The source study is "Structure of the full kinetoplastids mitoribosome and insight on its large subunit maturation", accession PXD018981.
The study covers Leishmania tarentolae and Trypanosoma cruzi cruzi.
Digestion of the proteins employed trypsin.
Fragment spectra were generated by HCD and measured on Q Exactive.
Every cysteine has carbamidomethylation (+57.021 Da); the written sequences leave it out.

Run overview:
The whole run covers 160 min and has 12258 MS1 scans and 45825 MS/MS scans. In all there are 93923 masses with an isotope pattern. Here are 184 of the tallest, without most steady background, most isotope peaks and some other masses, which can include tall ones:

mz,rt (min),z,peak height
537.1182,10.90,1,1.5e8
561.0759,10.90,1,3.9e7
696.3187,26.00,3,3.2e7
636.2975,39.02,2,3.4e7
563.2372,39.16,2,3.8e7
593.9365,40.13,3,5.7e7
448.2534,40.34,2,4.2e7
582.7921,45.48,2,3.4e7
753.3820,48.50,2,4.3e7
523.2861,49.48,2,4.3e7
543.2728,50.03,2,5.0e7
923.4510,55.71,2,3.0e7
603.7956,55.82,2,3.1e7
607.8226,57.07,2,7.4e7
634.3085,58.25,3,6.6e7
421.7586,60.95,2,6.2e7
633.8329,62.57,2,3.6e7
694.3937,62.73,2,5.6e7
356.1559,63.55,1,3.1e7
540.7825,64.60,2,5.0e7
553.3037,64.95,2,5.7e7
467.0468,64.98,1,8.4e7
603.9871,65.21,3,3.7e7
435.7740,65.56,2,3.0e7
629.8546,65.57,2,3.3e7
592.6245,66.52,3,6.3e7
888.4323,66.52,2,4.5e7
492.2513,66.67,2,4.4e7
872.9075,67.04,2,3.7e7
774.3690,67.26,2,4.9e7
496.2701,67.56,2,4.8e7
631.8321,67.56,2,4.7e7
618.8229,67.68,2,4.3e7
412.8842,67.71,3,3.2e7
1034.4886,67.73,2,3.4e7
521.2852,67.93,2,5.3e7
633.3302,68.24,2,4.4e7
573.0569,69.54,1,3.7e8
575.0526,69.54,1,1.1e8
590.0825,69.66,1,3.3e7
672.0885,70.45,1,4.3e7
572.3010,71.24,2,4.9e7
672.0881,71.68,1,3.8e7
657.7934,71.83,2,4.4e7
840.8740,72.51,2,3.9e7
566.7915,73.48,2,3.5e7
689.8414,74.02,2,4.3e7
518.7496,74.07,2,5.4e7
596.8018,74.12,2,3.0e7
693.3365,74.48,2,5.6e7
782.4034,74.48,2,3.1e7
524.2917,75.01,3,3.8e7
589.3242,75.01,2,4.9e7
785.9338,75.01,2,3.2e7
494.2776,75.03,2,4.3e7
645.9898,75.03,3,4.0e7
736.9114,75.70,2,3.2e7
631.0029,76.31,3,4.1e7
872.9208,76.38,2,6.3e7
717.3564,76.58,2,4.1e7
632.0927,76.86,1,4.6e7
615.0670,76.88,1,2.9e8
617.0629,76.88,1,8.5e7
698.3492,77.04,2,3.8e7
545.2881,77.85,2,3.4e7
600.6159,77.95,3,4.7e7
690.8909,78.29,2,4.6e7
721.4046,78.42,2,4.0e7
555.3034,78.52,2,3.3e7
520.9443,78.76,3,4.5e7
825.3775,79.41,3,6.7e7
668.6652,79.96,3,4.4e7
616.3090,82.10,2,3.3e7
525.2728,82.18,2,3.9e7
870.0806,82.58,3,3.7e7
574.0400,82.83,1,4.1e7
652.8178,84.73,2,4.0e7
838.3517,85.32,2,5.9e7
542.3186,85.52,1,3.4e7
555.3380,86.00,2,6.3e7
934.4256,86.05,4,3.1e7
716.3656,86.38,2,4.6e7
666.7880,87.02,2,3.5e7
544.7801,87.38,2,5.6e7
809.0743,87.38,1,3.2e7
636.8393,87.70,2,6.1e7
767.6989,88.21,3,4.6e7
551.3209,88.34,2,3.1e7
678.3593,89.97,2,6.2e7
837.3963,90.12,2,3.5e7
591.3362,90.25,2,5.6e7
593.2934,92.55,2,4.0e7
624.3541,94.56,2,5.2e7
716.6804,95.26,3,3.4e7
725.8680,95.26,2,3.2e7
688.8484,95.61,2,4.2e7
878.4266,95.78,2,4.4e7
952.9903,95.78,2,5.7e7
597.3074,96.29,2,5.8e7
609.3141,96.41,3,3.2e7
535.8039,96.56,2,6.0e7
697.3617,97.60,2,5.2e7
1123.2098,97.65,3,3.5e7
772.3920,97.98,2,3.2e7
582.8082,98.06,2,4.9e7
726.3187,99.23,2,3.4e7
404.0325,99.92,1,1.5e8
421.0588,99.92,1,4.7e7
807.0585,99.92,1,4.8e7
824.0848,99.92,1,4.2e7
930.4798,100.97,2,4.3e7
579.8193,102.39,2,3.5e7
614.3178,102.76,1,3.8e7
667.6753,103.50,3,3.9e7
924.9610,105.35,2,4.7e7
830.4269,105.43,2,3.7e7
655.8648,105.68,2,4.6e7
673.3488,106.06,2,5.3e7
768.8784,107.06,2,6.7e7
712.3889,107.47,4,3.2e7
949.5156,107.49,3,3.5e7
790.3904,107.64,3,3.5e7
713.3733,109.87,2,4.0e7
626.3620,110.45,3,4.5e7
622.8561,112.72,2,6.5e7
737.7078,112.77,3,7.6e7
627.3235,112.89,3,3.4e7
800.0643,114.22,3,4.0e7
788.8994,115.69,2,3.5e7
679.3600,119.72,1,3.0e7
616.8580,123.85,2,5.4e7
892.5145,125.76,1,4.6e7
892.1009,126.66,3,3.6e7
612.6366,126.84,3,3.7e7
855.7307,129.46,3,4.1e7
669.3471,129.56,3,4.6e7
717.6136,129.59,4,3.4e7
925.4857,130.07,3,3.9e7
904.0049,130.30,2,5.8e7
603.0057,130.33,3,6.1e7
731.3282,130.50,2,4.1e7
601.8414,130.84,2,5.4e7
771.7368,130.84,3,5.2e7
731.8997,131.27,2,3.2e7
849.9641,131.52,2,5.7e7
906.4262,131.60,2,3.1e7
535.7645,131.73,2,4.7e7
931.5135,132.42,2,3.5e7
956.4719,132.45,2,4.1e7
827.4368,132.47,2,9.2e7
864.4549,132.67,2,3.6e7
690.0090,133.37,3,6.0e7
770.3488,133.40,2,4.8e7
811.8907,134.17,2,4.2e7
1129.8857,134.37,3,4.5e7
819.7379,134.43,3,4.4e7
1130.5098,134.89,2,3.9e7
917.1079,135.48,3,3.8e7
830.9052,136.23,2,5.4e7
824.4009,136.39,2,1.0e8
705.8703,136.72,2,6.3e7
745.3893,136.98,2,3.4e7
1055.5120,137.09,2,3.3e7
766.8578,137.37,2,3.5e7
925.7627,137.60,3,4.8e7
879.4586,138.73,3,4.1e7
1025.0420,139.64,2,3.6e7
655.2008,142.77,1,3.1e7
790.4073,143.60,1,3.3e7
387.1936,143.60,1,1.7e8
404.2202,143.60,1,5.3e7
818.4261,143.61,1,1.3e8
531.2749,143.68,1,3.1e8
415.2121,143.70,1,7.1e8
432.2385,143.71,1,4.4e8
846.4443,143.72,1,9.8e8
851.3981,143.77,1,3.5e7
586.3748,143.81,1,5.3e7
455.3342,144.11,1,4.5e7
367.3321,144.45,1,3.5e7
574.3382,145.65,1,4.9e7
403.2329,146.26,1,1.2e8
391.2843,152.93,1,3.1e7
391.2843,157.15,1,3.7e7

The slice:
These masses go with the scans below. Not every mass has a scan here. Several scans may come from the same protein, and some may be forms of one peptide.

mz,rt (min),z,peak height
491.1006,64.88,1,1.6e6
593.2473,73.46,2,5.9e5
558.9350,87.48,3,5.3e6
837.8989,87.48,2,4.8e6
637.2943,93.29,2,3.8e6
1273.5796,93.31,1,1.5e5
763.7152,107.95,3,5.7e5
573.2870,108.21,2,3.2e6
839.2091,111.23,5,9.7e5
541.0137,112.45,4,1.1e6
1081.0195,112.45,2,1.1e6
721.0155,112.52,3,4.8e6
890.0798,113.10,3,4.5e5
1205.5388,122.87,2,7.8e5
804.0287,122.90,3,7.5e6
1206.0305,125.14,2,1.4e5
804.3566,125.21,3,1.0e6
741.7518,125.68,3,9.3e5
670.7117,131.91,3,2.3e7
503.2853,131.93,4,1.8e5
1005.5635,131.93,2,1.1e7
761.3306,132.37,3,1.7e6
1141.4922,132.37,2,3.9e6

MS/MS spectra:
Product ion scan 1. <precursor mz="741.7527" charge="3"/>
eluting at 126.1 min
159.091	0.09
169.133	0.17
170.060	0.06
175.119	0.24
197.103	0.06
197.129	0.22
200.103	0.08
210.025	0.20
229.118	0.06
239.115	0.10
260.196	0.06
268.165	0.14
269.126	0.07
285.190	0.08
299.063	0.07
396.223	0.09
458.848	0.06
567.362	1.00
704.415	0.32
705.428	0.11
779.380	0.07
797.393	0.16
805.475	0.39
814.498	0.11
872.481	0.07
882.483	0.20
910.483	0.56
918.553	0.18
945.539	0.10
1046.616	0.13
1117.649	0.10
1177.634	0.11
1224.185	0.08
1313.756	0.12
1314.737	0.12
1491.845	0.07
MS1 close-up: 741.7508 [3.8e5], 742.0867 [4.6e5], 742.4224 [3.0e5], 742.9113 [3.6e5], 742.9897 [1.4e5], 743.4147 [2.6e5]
Proposed peptide: GRTFTFSIPVAQLTHPPVVR (0.90)
Source protein: Uncharacterized protein (LtaPh_3549900, A0A640KU21)
Interpreted peaks:
169.133,int PV-28
175.119,y1
197.103,b2-17
197.129,int PV
200.103,int AQ
239.115,int TH
268.165,int PVA
396.223,int PVAQ
567.362,y5
704.415,y6
705.428,y13-17^2
779.380,b7-18
797.393,b7
805.475,y7
882.483,a8
910.483,b8
918.553,y8
1046.616,y9
1117.649,y10
1177.634,b11
1313.756,y12

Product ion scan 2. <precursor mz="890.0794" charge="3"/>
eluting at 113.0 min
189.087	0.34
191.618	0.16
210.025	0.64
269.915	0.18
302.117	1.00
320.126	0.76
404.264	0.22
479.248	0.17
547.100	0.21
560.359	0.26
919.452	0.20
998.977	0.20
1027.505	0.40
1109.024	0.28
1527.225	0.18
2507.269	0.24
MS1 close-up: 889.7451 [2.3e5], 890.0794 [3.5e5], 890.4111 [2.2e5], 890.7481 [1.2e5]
Proposed peptide: TSMMYSELNNGPDYELFDRKTR isolated at M+1 (0.90)
Source protein: Uncharacterized protein (LtaPh_3549900, A0A640KU21)
Interpreted peaks:
189.087,b2
302.117,b3-18
320.126,b3
404.264,y3
560.359,y4
919.452,y15^2
1027.505,y17^2
1109.024,y18^2

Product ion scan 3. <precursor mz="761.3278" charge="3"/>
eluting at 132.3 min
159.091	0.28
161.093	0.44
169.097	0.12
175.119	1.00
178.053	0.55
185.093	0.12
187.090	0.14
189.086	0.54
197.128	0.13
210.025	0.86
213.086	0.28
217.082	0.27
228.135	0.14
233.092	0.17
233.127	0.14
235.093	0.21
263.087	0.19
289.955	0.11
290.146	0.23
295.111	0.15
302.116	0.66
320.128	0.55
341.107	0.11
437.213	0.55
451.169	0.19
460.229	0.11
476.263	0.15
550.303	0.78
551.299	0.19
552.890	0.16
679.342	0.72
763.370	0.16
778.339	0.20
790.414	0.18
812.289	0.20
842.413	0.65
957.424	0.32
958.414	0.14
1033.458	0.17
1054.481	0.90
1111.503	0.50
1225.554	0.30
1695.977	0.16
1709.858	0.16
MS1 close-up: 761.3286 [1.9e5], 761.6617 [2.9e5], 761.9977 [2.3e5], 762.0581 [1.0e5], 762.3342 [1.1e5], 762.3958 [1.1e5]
Proposed peptide: TSMMYSELNNGPDYELFDR (0.99)
Source protein: Uncharacterized protein (LtaPh_3549900, A0A640KU21)
Interpreted peaks:
161.093,a2
175.119,y1
185.093,int PD-28
189.086,b2
213.086,int PD
217.082,int SE
228.135,int LN
235.093,int MM-28
263.087,int MM
290.146,y2
295.111,int MY
302.116,b3-18
320.128,b3
437.213,y3
451.169,b4
550.303,y4
679.342,y5
812.289,b7-18
842.413,y6
957.424,y7
1054.481,y8
1111.503,y9
1225.554,y10

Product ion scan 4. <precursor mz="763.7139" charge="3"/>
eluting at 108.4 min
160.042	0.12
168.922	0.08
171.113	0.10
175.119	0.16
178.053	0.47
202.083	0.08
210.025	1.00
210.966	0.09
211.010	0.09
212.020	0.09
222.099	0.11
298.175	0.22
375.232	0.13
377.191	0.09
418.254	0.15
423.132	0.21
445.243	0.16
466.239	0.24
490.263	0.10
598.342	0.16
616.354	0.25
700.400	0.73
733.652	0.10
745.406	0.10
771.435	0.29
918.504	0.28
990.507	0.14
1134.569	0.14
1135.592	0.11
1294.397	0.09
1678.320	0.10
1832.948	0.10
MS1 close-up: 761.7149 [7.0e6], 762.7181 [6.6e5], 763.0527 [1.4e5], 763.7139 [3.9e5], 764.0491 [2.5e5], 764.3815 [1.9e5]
Proposed peptide: KHRPFDTSDASEFAPLDLSR (0.90)
Source protein: Uncharacterized protein (LtaPh_3549900, A0A640KU21)
Interpreted peaks:
175.119,y1
375.232,y3
490.263,y4
700.400,y6
771.435,y7
918.504,y8
1134.569,y10

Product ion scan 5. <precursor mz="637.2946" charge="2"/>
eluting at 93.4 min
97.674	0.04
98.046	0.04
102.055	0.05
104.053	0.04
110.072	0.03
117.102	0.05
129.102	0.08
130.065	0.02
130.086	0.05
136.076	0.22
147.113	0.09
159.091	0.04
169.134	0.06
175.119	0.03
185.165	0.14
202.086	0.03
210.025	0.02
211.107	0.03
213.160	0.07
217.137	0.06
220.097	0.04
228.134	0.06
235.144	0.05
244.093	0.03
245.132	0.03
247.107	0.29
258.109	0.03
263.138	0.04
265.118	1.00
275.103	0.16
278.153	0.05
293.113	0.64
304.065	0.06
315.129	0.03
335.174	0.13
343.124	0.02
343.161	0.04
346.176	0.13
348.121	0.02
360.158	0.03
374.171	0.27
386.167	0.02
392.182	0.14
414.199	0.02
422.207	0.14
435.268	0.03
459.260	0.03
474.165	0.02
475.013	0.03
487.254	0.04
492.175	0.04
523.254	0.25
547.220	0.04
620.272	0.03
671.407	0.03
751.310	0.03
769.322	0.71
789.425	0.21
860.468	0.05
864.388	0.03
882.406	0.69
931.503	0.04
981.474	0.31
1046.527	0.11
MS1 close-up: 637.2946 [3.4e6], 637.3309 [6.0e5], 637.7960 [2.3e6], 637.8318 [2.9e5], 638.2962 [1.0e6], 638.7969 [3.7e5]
Proposed peptide: EYVLMDTSGMK (0.99)
Source protein: Uncharacterized protein (LtaPh_3549900, A0A640KU21)
Interpreted peaks:
102.055,a1
104.053,M immonium
129.102,y1-18
130.086,y1-17
136.076,Y immonium
147.113,y1
185.165,int VL-28
213.160,int VL
217.137,int LM-28
235.144,int YV-28
245.132,int LM
263.138,int YV
265.118,a2
275.103,b2-18
278.153,y2
293.113,b2
335.174,y3
348.121,int MDT
360.158,int LMD
374.171,b3-18
392.182,b3
422.207,y4
487.254,b4-18
523.254,y5
620.272,y6-18
751.310,y7-18
769.322,y7
864.388,y8-18
882.406,y8
981.474,y9

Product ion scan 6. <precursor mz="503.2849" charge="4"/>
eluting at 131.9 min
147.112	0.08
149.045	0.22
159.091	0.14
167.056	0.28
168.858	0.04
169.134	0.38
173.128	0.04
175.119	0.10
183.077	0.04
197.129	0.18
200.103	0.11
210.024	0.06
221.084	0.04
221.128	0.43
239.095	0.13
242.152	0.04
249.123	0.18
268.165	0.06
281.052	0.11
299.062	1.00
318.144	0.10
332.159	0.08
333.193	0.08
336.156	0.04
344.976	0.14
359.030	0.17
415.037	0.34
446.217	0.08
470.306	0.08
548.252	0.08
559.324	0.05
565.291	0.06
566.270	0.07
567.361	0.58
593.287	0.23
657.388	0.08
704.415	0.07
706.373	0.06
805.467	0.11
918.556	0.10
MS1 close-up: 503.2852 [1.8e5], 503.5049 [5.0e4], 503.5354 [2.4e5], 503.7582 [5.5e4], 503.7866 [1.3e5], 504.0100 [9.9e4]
Relative to scan 1, the neutral mass is about 213.13 Da lighter. Shared peaks include scan 1's y1, y5, y6, y7 and y8.
Proposed peptide: TFTFSIPVAQLTHPPVVR (0.99)
Source protein: Uncharacterized protein (LtaPh_3549900, A0A640KU21)
Interpreted peaks:
175.119,y1
221.128,a2
249.123,b2
268.165,int PVA
318.144,int TFS-18
332.159,b3-18
336.156,int TFS
470.306,y4
559.324,y10^2
567.361,y5
657.388,y12^2
704.415,y6
805.467,y7
918.556,y8

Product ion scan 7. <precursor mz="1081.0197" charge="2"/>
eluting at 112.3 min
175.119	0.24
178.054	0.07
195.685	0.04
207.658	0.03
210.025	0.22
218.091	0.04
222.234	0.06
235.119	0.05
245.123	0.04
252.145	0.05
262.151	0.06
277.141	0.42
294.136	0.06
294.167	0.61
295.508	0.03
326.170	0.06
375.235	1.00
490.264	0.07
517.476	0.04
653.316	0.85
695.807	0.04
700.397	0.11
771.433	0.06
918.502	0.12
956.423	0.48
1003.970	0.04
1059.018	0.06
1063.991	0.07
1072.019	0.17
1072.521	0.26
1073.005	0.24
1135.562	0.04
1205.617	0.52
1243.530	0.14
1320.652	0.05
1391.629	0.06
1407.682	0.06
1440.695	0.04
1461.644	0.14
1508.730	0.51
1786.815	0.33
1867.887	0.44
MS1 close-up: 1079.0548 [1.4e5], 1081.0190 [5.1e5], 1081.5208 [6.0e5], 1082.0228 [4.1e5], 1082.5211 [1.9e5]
Against scan 4, this peptide measures about 128.10 Da lighter. Recurring here: that scan's y1, y3, y4, y6, y7 and y8.
Proposed peptide: HRPFDTSDASEFAPLDLSR (0.99)
Source protein: Uncharacterized protein (LtaPh_3549900, A0A640KU21)
Interpreted peaks:
175.119,y1
245.123,y2-17
262.151,y2
277.141,b2-17
294.167,b2
326.170,int PLD
375.235,y3
490.264,y4
653.316,b5
695.807,b12^2
700.397,y6
771.433,y7
918.502,y8
956.423,b8
1003.970,y18-17^2
1072.019,p-18^2
1072.521,p-17^2
1205.617,y11
1243.530,b11
1320.652,y12
1407.682,y13
1461.644,b13
1508.730,y14
1786.815,b16
1867.887,y17

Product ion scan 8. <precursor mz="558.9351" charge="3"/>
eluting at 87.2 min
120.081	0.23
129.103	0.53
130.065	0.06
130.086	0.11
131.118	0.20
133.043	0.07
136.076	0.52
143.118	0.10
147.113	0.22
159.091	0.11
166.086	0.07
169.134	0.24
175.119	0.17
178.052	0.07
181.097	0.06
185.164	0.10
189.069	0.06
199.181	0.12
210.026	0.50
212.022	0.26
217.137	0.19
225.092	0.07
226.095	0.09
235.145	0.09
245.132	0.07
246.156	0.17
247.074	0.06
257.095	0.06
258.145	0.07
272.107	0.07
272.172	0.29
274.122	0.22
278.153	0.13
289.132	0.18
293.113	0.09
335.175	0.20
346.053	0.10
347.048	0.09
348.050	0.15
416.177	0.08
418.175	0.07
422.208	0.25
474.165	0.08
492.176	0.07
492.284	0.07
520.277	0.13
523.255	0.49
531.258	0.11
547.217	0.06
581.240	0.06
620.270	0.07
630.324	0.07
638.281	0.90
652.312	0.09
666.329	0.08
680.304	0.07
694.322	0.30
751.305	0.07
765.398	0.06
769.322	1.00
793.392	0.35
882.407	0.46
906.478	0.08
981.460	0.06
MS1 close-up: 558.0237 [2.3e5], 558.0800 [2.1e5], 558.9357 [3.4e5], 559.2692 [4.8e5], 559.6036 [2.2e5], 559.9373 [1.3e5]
Relative to scan 5, this peptide measures about 401.21 Da heavier. Recurring here: that scan's y1, y2, y3, y4, y5, y7 and y8. Moved by the same mass: that scan's b2 to 694.322 (b5 here), b3 to 793.392 (b6 here).
Proposed peptide: LCKEYVLMDTSGMK (0.99)
Source protein: Uncharacterized protein (LtaPh_3549900, A0A640KU21)
Interpreted peaks:
129.103,y1-18
130.086,y1-17
133.043,C(cam) immonium
136.076,Y immonium
147.113,y1
189.069,int GM
217.137,int LM-28
245.132,int LM
247.074,int MD
258.145,int KE
274.122,b2
278.153,y2
289.132,int CK
293.113,int EY
335.175,y3
418.175,int CKE
422.208,y4
520.277,int KEYV
523.255,y5
531.258,b4
581.240,int CKEY
620.270,y6-18
638.281,y6
666.329,a5
694.322,b5
751.305,y7-18
765.398,a6
769.322,y7
793.392,b6
882.407,y8
906.478,b7

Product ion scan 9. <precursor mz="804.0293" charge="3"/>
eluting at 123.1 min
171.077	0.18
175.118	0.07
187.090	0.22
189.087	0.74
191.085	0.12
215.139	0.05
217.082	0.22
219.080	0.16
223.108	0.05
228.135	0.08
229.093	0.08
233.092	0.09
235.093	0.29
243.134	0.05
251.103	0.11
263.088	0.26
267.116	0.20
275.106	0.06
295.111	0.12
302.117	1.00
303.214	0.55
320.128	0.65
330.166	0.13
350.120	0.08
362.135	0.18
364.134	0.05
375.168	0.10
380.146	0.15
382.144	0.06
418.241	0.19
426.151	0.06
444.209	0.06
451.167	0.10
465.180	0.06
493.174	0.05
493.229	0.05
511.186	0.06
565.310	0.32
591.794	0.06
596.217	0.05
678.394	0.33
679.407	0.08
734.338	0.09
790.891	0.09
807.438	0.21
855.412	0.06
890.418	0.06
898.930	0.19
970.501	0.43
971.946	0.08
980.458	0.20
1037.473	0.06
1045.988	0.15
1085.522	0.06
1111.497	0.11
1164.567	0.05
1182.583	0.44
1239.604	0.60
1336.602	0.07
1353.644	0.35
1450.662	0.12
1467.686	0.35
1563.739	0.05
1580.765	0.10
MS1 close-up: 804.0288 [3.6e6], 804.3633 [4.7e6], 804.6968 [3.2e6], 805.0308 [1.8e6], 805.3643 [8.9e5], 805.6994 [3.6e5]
Compared with scan 3, this peptide measures about 128.10 Da heavier. Recurring here: that scan's b2, b3 and b4. Shifted by that mass: that scan's y2 to 418.241 (y3 here), y3 to 565.310 (y4 here), y4 to 678.394 (y5 here), y5 to 807.438 (y6 here), y6 to 970.501 (y7 here).
Proposed peptide: TSMMYSELNNGPDYELFDRK (0.99)
Source protein: Uncharacterized protein (LtaPh_3549900, A0A640KU21)
Interpreted peaks:
171.077,b2-18
189.087,b2
191.085,int SM-28
215.139,int EL-28
217.082,int SE
219.080,int SM
223.108,int YS-28
228.135,int LN
229.093,int NN
233.092,int YS-18
235.093,int MM-28
243.134,int EL
251.103,int YS
263.088,int MM
267.116,int MY-28
295.111,int MY
302.117,b3-18
303.214,y2
320.128,b3
330.166,int SEL
350.120,int SMM
362.135,int YSE-18
364.134,int MYS-18
380.146,int YSE
382.144,int MYS
418.241,y3
426.151,int MMY
444.209,int SELN
451.167,b4
493.229,int YSEL
511.186,int MYSE
565.310,y4
591.794,y9^2
596.217,b5-18
678.394,y5
790.891,y13^2
807.438,y6
855.412,y14^2
890.418,y15-17^2
898.930,y15^2
970.501,y7
971.946,y16-17^2
980.458,y16^2
1037.473,y17-17^2
1045.988,y17^2
1085.522,y8
1111.497,y18^2
1164.567,y9-18
1182.583,y9
1239.604,y10
1353.644,y11
1450.662,y12-17
1467.686,y12
1563.739,y13-17
1580.765,y13

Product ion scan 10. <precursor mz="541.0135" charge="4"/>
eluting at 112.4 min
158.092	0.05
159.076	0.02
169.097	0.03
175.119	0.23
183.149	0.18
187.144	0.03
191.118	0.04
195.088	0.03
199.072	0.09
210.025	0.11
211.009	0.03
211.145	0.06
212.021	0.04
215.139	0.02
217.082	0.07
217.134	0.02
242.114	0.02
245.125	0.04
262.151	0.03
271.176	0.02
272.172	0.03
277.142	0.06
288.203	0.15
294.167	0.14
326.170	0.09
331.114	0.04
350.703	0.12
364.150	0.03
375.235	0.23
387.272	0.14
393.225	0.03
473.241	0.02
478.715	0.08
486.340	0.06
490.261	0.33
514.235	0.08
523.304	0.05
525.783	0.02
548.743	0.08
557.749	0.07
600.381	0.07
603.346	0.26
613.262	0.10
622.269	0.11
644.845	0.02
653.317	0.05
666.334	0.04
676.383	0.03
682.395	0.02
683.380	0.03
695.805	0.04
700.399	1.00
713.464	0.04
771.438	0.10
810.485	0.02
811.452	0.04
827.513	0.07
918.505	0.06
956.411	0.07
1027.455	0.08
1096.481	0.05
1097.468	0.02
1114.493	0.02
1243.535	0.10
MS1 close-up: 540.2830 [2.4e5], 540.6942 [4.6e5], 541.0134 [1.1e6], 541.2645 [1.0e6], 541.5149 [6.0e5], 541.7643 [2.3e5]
The same neutral mass as scan 7, in a different charge state and at about the same time. Recurring here: scan 7's b12^2, y1, y2, y3, y4, y6, y7 and y8.
Proposed peptide: HRPFDTSDASEFAPLDLSR (0.99)
Source protein: Uncharacterized protein (LtaPh_3549900, A0A640KU21)
Interpreted peaks:
158.092,y1-17
159.076,int AS
169.097,int AP
175.119,y1
183.149,int PL-28
199.072,int DT-18
211.145,int PL
217.082,int DT
245.125,y2-17
262.151,y2
277.142,b2-17
294.167,b2
326.170,int PLD
350.703,y6^2
364.150,int FDT
375.235,y3
478.715,b8^2
490.261,y4
514.235,b9^2
548.743,b10-18^2
557.749,b10^2
603.346,y5
613.262,b11-18^2
622.269,b11^2
653.317,b5
682.395,y6-18
695.805,b12^2
700.399,y6
771.438,y7
918.505,y8
1027.455,b9
1096.481,b10-18
1097.468,b10-17
1114.493,b10
1243.535,b11

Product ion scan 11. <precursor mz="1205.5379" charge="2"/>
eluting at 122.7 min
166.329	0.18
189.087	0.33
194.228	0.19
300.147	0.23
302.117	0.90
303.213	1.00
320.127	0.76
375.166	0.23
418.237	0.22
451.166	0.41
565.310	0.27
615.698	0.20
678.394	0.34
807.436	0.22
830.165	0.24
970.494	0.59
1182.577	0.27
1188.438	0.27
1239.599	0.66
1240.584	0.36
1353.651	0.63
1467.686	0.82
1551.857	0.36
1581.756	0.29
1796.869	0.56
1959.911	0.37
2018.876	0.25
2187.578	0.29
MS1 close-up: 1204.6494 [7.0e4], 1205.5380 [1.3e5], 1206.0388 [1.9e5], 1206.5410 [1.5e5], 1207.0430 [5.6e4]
Same neutral mass as scan 9, in a different charge state and at about the same time. The peaks in common include that scan's y4, y5, y6, y7, y9, y10, y11 and y12.
Proposed peptide: TSMMYSELNNGPDYELFDRK (0.99)
Source protein: Uncharacterized protein (LtaPh_3549900, A0A640KU21)
Interpreted peaks:
189.087,b2
302.117,b3-18
303.213,y2
320.127,b3
418.237,y3
451.166,b4
565.310,y4
678.394,y5
807.436,y6
970.494,y7
1182.577,y9
1239.599,y10
1353.651,y11
1467.686,y12
1959.911,y16

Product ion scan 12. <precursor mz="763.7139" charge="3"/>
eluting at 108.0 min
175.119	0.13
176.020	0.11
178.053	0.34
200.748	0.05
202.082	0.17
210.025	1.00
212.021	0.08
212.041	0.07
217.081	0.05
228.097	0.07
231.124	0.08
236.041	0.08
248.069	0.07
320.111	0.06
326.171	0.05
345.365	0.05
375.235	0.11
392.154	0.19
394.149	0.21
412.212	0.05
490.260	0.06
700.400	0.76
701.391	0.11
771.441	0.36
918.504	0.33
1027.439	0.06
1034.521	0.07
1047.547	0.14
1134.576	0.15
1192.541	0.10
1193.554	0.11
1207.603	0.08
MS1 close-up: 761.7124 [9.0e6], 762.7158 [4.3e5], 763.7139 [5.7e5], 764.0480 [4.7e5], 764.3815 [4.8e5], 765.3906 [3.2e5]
The same precursor as scan 4 and at about the same time. Shared peaks include that scan's y1, y3, y4, y6, y7, y8 and y10.
Proposed peptide: KHRPFDTSDASEFAPLDLSR (0.90)
Source protein: Uncharacterized protein (LtaPh_3549900, A0A640KU21)
Interpreted peaks:
175.119,y1
326.171,int PLD
375.235,y3
490.260,y4
700.400,y6
771.441,y7
918.504,y8
1047.547,y9
1134.576,y10

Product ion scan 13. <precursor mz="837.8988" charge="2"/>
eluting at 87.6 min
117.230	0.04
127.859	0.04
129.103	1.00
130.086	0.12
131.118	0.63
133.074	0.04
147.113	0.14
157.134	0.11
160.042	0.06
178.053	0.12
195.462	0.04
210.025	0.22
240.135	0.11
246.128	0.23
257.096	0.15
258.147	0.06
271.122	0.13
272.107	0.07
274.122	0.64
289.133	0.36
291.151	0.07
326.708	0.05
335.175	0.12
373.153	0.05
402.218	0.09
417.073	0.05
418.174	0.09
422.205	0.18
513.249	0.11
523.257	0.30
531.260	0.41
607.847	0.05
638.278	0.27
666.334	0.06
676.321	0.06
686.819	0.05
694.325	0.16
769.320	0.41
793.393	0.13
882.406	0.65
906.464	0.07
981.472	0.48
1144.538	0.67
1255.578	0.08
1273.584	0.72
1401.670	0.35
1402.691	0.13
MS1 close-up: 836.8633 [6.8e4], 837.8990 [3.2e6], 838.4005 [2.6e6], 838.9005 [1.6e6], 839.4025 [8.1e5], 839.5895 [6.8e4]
Same neutral mass as scan 8, in a different charge state and at about the same time. The peaks in common include that scan's b7, y1, y3, y4, y5, y6, y7 and y8.
Proposed peptide: LCKEYVLMDTSGMK (0.99)
Source protein: Uncharacterized protein (LtaPh_3549900, A0A640KU21)
Interpreted peaks:
129.103,y1-18
130.086,y1-17
147.113,y1
240.135,int KE-18
246.128,a2
258.147,int KE
274.122,b2
289.133,int CK
335.175,y3
402.218,b3
418.174,int CKE
422.205,y4
513.249,b4-18
523.257,y5
531.260,b4
638.278,y6
676.321,b5-18
694.325,b5
769.320,y7
793.393,b6
882.406,y8
906.464,b7
981.472,y9
1144.538,y10
1255.578,y11-18
1273.584,y11
1401.670,y12

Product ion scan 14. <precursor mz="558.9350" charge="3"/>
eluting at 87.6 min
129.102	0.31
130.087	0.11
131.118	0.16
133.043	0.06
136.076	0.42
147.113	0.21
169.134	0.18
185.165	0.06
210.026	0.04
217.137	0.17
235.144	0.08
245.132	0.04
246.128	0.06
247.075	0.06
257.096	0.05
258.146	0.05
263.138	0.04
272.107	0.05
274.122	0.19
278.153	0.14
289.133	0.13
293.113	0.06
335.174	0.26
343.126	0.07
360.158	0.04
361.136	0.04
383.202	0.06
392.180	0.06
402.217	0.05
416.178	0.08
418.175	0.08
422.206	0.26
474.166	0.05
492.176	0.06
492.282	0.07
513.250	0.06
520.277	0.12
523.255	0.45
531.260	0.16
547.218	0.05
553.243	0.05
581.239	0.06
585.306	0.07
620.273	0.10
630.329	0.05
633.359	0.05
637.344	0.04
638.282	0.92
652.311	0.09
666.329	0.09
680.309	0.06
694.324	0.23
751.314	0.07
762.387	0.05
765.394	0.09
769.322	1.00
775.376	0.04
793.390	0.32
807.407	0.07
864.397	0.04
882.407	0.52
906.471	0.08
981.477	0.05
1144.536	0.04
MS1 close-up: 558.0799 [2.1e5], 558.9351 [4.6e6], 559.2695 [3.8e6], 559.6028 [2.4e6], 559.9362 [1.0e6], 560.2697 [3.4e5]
The same neutral mass as scan 13, in a different charge state and at about the same time. Shared peaks include that scan's y3, y4, y5, y6, y7, y8, y9 and y10.
Proposed peptide: LCKEYVLMDTSGMK (0.99)
Source protein: Uncharacterized protein (LtaPh_3549900, A0A640KU21)
Interpreted peaks:
129.102,y1-18
130.087,y1-17
133.043,C(cam) immonium
136.076,Y immonium
147.113,y1
217.137,int LM-28
235.144,int YV-28
245.132,int LM
246.128,a2
247.075,int MD
258.146,int KE
263.138,int YV
274.122,b2
278.153,y2
289.133,int CK
293.113,int EY
335.174,y3
360.158,int LMD
361.136,int DTSG
392.180,int EYV
402.217,b3
418.175,int CKE
422.206,y4
513.250,b4-18
520.277,int KEYV
523.255,y5
531.260,b4
581.239,int CKEY
620.273,y6-18
638.282,y6
666.329,a5
694.324,b5
751.314,y7-18
765.394,a6
769.322,y7
775.376,b6-18
793.390,b6
864.397,y8-18
882.407,y8
906.471,b7
981.477,y9
1144.536,y10

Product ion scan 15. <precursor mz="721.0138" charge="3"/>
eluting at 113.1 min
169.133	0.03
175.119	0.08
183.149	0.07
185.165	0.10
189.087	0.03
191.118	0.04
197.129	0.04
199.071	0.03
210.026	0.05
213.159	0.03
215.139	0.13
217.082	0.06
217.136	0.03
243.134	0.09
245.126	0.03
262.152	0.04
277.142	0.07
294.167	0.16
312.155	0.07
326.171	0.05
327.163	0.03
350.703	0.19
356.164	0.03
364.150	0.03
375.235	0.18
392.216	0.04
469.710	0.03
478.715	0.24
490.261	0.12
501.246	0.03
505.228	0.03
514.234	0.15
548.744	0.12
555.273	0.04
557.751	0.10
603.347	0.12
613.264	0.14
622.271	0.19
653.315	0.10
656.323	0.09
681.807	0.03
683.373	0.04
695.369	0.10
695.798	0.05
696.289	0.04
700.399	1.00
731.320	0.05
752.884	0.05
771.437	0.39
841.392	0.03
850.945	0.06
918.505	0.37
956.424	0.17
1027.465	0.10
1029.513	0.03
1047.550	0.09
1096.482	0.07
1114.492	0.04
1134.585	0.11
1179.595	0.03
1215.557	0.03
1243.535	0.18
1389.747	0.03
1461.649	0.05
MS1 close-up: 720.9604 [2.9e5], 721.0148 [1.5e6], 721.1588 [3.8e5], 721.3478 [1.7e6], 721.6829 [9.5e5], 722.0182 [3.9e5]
The same neutral mass as scan 7, in a different charge state. Recurring here: that scan's b13, y1, y2, y3, y4, y6, y7 and y8.
Proposed peptide: HRPFDTSDASEFAPLDLSR (0.99)
Source protein: Uncharacterized protein (LtaPh_3549900, A0A640KU21)
Interpreted peaks:
175.119,y1
189.087,int TS
199.071,int DT-18
217.082,int DT
245.126,y2-17
262.152,y2
277.142,b2-17
294.167,b2
326.171,int PLD
327.163,b5^2
350.703,y6^2
364.150,int FDT
375.235,y3
469.710,b8-18^2
478.715,b8^2
490.261,y4
505.228,b9-18^2
514.234,b9^2
548.744,b10-18^2
557.751,b10^2
603.347,y5
613.264,b11-18^2
622.271,b11^2
653.315,b5
683.373,y6-17
700.399,y6
731.320,b13^2
771.437,y7
841.392,b7
918.505,y8
956.424,b8
1027.465,b9
1047.550,y9
1096.482,b10-18
1114.492,b10
1134.585,y10
1243.535,b11
1461.649,b13

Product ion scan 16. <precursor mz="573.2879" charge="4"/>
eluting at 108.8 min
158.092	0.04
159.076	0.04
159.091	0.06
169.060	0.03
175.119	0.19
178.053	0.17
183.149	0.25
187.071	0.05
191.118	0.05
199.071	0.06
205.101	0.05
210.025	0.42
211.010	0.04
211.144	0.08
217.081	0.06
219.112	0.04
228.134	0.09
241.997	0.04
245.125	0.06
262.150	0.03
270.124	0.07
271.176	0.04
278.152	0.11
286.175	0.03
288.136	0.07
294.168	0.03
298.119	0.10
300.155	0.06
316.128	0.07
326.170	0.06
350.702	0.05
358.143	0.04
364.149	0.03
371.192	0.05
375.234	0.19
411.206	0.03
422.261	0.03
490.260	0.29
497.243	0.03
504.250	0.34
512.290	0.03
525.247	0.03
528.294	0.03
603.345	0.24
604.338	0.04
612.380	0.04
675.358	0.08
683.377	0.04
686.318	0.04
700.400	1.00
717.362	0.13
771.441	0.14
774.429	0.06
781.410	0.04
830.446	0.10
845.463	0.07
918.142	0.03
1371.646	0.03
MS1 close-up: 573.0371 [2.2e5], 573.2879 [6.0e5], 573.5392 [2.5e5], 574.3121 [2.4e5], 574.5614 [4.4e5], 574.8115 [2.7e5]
Proposed peptide: KHRPFDTSDASEFAPLDLSR isolated at M+1 (0.99)
Source protein: Uncharacterized protein (LtaPh_3549900, A0A640KU21)
Interpreted peaks:
158.092,y1-17
159.076,int AS
175.119,y1
183.149,int PL-28
187.071,int DA
191.118,int FA-28
199.071,int DT-18
211.144,int PL
217.081,int DT
219.112,int FA
245.125,y2-17
262.150,y2
294.168,int HR
326.170,int PLD
350.702,y6^2
364.149,int FDT
375.234,y3
422.261,b3
490.260,y4
603.345,y5
683.377,y6-17
686.318,b12^2
700.400,y6
771.441,y7
781.410,b6
1371.646,b12

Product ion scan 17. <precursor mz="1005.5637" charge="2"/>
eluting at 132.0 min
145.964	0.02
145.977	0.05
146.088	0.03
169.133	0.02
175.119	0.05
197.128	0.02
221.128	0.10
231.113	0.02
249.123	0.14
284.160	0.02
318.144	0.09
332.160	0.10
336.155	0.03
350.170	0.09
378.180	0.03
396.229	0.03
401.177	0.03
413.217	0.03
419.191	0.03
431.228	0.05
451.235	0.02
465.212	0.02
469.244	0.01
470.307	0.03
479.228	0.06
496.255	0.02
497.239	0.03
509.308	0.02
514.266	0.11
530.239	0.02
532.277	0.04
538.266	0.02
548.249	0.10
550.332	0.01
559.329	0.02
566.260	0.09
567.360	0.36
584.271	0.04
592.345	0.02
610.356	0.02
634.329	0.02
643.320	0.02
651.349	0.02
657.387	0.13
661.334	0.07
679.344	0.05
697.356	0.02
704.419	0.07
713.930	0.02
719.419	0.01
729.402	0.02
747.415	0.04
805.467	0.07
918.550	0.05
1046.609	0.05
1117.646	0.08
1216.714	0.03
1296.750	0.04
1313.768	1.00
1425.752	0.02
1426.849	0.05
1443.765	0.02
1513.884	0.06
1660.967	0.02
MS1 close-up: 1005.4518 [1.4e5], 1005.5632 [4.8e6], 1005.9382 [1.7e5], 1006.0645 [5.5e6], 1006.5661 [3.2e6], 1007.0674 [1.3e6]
Same neutral mass as scan 6, at another charge and at about the same time. Recurring here: that scan's y1, y4, y5, y6, y7, y8, y10^2 and y12^2.
Proposed peptide: TFTFSIPVAQLTHPPVVR (0.99)
Source protein: Uncharacterized protein (LtaPh_3549900, A0A640KU21)
Interpreted peaks:
169.133,int PV-28
175.119,y1
197.128,int PV
221.128,a2
231.113,b2-18
249.123,b2
318.144,int TFS-18
332.160,b3-18
336.155,int TFS
350.170,b3
469.244,a4
470.307,y4
479.228,b4-18
497.239,b4
509.308,int PVAQL
550.332,y5-17
559.329,y10^2
566.260,b5-18
567.360,y5
584.271,b5
610.356,int PVAQLT
657.387,y12^2
679.344,b6-18
697.356,b6
704.419,y6
713.930,y13^2
805.467,y7
918.550,y8
1046.609,y9
1117.646,y10
1216.714,y11
1296.750,y12-17
1313.768,y12
1425.752,b13-18
1426.849,y13
1443.765,b13
1513.884,y14

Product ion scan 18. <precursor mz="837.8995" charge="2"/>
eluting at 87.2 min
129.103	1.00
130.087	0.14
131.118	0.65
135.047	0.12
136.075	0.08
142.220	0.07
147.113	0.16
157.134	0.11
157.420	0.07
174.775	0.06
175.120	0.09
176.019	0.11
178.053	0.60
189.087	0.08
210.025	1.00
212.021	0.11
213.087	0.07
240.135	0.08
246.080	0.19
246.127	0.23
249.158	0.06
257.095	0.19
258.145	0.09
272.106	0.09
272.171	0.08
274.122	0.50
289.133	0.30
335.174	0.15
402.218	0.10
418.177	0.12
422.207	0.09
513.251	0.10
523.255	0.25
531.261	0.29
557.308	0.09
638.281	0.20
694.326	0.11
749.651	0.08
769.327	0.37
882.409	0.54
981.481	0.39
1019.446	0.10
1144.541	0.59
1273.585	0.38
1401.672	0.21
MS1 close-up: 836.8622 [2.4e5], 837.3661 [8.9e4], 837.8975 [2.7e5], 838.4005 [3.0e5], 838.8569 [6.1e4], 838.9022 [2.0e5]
Same neutral mass as scan 8, at another charge and at about the same time. The peaks in common include that scan's b5, y1, y3, y4, y5, y6, y7 and y8.
Proposed peptide: LCKEYVLMDTSGMK (0.99)
Source protein: Uncharacterized protein (LtaPh_3549900, A0A640KU21)
Interpreted peaks:
129.103,y1-18
130.087,y1-17
136.075,Y immonium
147.113,y1
189.087,int TS
240.135,int KE-18
246.127,a2
258.145,int KE
274.122,b2
289.133,int CK
335.174,y3
402.218,b3
418.177,int CKE
422.207,y4
513.251,b4-18
523.255,y5
531.261,b4
638.281,y6
694.326,b5
769.327,y7
882.409,y8
981.481,y9
1144.541,y10
1273.585,y11
1401.672,y12

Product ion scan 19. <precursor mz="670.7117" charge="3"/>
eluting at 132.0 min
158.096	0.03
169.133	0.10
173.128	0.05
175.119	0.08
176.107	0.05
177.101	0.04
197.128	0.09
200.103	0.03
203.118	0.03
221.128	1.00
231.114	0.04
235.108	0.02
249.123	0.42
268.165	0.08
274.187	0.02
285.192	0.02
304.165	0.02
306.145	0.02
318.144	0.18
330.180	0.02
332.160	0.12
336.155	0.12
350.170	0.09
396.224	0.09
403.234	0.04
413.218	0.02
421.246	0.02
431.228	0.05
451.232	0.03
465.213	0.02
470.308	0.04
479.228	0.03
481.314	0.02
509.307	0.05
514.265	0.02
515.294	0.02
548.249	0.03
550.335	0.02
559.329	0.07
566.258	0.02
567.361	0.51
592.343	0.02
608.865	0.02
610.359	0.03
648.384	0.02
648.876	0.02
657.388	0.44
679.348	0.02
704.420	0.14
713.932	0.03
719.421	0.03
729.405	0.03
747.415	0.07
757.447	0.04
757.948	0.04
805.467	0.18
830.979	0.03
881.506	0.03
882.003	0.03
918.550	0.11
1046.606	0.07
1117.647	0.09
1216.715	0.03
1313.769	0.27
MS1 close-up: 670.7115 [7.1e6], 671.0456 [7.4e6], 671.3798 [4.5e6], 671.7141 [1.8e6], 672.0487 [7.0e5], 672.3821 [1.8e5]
Same neutral mass as scan 17, at another charge and at about the same time. The peaks in common include scan 17's y8, y9, y10, y10^2, y11, y12, y12^2 and y13^2.
Proposed peptide: TFTFSIPVAQLTHPPVVR (0.99)
Source protein: Uncharacterized protein (LtaPh_3549900, A0A640KU21)
Interpreted peaks:
169.133,int PV-28
175.119,y1
197.128,int PV
200.103,int AQ
221.128,a2
231.114,b2-18
235.108,int FS
249.123,b2
268.165,int PVA
274.187,y2
318.144,int TFS-18
332.160,b3-18
336.155,int TFS
350.170,b3
396.224,int PVAQ
403.234,y7^2
470.308,y4
479.228,b4-18
509.307,int PVAQL
515.294,y9-17^2
550.335,y5-17
559.329,y10^2
566.258,b5-18
567.361,y5
608.865,y11^2
610.359,int PVAQLT
648.384,y12-18^2
648.876,y12-17^2
657.388,y12^2
679.348,b6-18
704.420,y6
713.932,y13^2
757.447,y14^2
757.948,y14^2 iso1
805.467,y7
830.979,y15^2
881.506,y16^2
882.003,y16^2 iso1
918.550,y8
1046.606,y9
1117.647,y10
1216.715,y11
1313.769,y12

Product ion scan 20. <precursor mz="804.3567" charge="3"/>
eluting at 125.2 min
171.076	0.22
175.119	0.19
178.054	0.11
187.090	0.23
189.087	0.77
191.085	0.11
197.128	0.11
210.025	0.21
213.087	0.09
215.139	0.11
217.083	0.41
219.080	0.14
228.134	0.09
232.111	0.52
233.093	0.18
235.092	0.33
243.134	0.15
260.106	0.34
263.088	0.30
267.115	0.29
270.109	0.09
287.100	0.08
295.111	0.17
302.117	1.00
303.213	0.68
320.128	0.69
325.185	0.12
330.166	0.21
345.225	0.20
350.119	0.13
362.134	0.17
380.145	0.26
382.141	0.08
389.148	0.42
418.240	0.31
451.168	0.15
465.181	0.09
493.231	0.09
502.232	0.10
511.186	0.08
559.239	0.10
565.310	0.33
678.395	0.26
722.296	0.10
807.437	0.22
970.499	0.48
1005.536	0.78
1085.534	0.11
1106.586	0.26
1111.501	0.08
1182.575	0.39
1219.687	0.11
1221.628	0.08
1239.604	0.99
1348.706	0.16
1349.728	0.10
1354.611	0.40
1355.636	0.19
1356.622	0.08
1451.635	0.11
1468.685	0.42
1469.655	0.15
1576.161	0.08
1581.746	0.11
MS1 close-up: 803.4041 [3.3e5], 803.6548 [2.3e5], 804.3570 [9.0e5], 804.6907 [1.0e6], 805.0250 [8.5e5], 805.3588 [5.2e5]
Against scan 9, the neutral mass is about 0.98 Da heavier. Shared peaks include that scan's y3, y4, y5, y6, y7, y8, y9 and y10. Moved by the same mass: scan 9's y12 to 1468.685, y13 to 1581.746.
Proposed peptide: TSMMYSELNN[+0.9840]GPDYELFDRK (0.98)
Source protein: Uncharacterized protein (LtaPh_3549900, A0A640KU21)
Interpreted peaks:
171.076,b2-18
189.087,b2
191.085,int SM-28
213.087,int PD
215.139,int EL-28
217.083,int SE
219.080,int SM
228.134,int LN
235.092,int MM-28
243.134,int EL
263.088,int MM
267.115,int MY-28
270.109,int N[+0.9840]GP
287.100,int NN[+0.9840]G
295.111,int MY
302.117,b3-18
303.213,y2
320.128,b3
330.166,int SEL
350.119,int SMM
362.134,int YSE-18
380.145,int YSE
382.141,int MYS
418.240,y3
451.168,b4
493.231,int YSEL
511.186,int MYSE
565.310,y4
678.395,y5
807.437,y6
970.499,y7
1085.534,y8
1182.575,y9
1239.604,y10
1451.635,y12-17
1468.685,y12
1581.746,y13

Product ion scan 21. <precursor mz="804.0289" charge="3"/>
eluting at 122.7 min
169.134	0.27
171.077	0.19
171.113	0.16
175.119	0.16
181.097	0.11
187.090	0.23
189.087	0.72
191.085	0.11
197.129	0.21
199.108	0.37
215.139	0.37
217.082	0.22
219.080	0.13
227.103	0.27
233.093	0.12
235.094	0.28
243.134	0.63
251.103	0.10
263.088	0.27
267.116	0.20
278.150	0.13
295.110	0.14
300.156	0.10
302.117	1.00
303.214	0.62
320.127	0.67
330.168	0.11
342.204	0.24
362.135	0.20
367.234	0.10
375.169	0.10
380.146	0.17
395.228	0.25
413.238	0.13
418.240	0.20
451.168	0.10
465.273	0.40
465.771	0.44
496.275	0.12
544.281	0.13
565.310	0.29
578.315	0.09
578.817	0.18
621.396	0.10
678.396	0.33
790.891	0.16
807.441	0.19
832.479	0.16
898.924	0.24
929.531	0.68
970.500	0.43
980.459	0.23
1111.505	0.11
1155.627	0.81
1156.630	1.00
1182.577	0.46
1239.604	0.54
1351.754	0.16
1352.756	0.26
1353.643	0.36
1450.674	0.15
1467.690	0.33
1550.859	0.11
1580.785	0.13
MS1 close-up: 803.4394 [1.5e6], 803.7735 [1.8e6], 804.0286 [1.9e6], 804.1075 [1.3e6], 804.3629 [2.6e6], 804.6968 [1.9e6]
The same precursor as scan 9 and at about the same time. Shared peaks include scan 9's y10, y11, y12, y13, y13^2, y15^2, y16^2 and y18^2.
Proposed peptide: TSMMYSELNNGPDYELFDRK (0.99)
Source protein: Uncharacterized protein (LtaPh_3549900, A0A640KU21)
Interpreted peaks:
171.077,b2-18
189.087,b2
191.085,int SM-28
217.082,int SE
219.080,int SM
233.093,int YS-18
235.094,int MM-28
251.103,int YS
263.088,int MM
267.116,int MY-28
295.110,int MY
302.117,b3-18
303.214,y2
320.127,b3
330.168,int SEL
362.135,int YSE-18
380.146,int YSE
418.240,y3
451.168,b4
565.310,y4
678.396,y5
790.891,y13^2
807.441,y6
898.924,y15^2
970.500,y7
980.459,y16^2
1111.505,y18^2
1182.577,y9
1239.604,y10
1353.643,y11
1450.674,y12-17
1467.690,y12
1580.785,y13
Looks chimeric with: LEVAMLTTPTPVPEPPNPHLVR [z=3] - y1 175.119, b2 243.134, b3 342.204, b4 413.238, b5 544.281, y7 832.479, y8 929.531, y10 1155.627, y12 1351.754

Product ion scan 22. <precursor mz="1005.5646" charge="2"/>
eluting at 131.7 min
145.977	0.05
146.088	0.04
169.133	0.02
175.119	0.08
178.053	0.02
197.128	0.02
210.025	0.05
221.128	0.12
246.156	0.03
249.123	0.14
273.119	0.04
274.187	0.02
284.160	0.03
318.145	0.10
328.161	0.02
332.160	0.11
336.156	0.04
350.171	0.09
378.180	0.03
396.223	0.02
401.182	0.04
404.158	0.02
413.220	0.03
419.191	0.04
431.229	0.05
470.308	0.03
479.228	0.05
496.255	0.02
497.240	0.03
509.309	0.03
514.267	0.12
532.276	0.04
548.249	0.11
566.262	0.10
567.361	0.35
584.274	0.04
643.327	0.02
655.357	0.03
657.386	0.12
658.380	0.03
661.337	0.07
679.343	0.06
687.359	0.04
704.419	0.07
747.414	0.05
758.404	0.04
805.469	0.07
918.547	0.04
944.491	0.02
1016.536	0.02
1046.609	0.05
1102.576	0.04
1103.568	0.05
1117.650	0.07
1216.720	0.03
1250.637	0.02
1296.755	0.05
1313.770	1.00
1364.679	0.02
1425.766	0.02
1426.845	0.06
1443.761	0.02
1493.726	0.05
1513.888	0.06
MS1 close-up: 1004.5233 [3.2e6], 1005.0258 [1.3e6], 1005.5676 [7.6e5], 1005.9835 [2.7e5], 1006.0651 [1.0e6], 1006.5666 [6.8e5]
Same neutral mass as scan 19, in a different charge state and at about the same time. Recurring here: that scan's y6, y7, y8, y9, y10, y11, y12 and y12^2.
Proposed peptide: TFTFSIPVAQLTHPPVVR (0.99)
Source protein: Uncharacterized protein (LtaPh_3549900, A0A640KU21)
Interpreted peaks:
169.133,int PV-28
175.119,y1
197.128,int PV
221.128,a2
249.123,b2
274.187,y2
318.145,int TFS-18
332.160,b3-18
336.156,int TFS
350.171,b3
396.223,int PVAQ
470.308,y4
479.228,b4-18
497.240,b4
509.309,int PVAQL
566.262,b5-18
567.361,y5
584.274,b5
657.386,y12^2
679.343,b6-18
704.419,y6
805.469,y7
918.547,y8
1046.609,y9
1117.650,y10
1216.720,y11
1296.755,y12-17
1313.770,y12
1425.766,b13-18
1426.845,y13
1443.761,b13
1513.888,y14

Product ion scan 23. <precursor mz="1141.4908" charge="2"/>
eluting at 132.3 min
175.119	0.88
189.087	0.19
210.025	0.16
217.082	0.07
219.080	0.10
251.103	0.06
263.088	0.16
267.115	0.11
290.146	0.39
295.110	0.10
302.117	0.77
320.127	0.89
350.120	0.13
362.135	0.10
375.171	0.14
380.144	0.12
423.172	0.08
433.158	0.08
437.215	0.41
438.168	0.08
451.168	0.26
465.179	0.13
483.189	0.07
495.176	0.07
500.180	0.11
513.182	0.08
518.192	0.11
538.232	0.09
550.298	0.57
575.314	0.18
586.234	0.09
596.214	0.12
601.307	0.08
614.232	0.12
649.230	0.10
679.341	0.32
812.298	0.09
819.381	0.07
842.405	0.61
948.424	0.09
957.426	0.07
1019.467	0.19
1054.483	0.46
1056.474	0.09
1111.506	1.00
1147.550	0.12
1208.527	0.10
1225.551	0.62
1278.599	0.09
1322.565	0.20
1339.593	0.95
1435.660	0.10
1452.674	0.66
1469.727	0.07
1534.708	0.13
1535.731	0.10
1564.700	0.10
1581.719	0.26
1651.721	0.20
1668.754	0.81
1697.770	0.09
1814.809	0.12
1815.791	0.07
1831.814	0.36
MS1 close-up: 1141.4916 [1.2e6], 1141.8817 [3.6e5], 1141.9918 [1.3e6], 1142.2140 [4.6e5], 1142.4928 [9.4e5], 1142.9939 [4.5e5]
The same neutral mass as scan 3, in a different charge state and at about the same time. Shared peaks include that scan's y3, y4, y5, y6, y7, y8, y9 and y10.
Proposed peptide: TSMMYSELNNGPDYELFDR (0.99)
Source protein: Uncharacterized protein (LtaPh_3549900, A0A640KU21)
Interpreted peaks:
175.119,y1
189.087,b2
217.082,int SE
219.080,int SM
251.103,int YS
263.088,int MM
267.115,int MY-28
290.146,y2
295.110,int MY
302.117,b3-18
320.127,b3
350.120,int SMM
362.135,int YSE-18
380.144,int YSE
423.172,a4
433.158,b4-18
437.215,y3
451.168,b4
513.182,int SMMY
550.298,y4
586.234,a5
614.232,b5
679.341,y5
812.298,b7-18
842.405,y6
957.426,y7
1054.483,y8
1111.506,y9
1208.527,y10-17
1225.551,y10
1322.565,y11-17
1339.593,y11
1435.660,y12-17
1452.674,y12
1564.700,y13-17
1581.719,y13
1651.721,y14-17
1668.754,y14
1831.814,y15

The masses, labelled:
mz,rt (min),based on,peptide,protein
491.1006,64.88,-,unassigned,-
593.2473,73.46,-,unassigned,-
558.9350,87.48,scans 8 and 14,LCKEYVLMDTSGMK,Uncharacterized protein (A0A640KU21)
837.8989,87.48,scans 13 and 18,LCKEYVLMDTSGMK,Uncharacterized protein (A0A640KU21)
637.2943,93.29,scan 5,EYVLMDTSGMK,Uncharacterized protein (A0A640KU21)
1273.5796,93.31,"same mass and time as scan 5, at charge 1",EYVLMDTSGMK,Uncharacterized protein (A0A640KU21)
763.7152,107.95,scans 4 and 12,KHRPFDTSDASEFAPLDLSR,Uncharacterized protein (A0A640KU21)
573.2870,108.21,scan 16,KHRPFDTSDASEFAPLDLSR isolated at M+1,Uncharacterized protein (A0A640KU21)
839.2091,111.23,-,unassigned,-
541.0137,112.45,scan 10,HRPFDTSDASEFAPLDLSR,Uncharacterized protein (A0A640KU21)
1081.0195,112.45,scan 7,HRPFDTSDASEFAPLDLSR,Uncharacterized protein (A0A640KU21)
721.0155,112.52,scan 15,HRPFDTSDASEFAPLDLSR,Uncharacterized protein (A0A640KU21)
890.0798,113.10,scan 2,TSMMYSELNNGPDYELFDRKTR isolated at M+1,Uncharacterized protein (A0A640KU21)
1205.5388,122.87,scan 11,TSMMYSELNNGPDYELFDRK,Uncharacterized protein (A0A640KU21)
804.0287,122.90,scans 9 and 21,TSMMYSELNNGPDYELFDRK,Uncharacterized protein (A0A640KU21)
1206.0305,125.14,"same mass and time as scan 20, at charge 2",TSMMYSELNN[+0.9840]GPDYELFDRK,Uncharacterized protein (A0A640KU21)
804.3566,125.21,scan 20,TSMMYSELNN[+0.9840]GPDYELFDRK,Uncharacterized protein (A0A640KU21)
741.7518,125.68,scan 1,GRTFTFSIPVAQLTHPPVVR,Uncharacterized protein (A0A640KU21)
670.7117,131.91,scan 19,TFTFSIPVAQLTHPPVVR,Uncharacterized protein (A0A640KU21)
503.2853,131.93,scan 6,TFTFSIPVAQLTHPPVVR,Uncharacterized protein (A0A640KU21)
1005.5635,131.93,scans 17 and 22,TFTFSIPVAQLTHPPVVR,Uncharacterized protein (A0A640KU21)
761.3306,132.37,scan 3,TSMMYSELNNGPDYELFDR,Uncharacterized protein (A0A640KU21)
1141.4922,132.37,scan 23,TSMMYSELNNGPDYELFDR,Uncharacterized protein (A0A640KU21)

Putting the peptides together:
- Scans 1, 2, 3, 4, 5, 6, 7, 8, 9, 10, 11, 12, 13, 14, 15, 16, 17, 18, 19, 20, 21, 22 and 23: 9 peptides of Uncharacterized protein (LtaPh_3549900, A0A640KU21). These scans cover residues 76-95, 157-192 and 269-288 of its 1020 residues.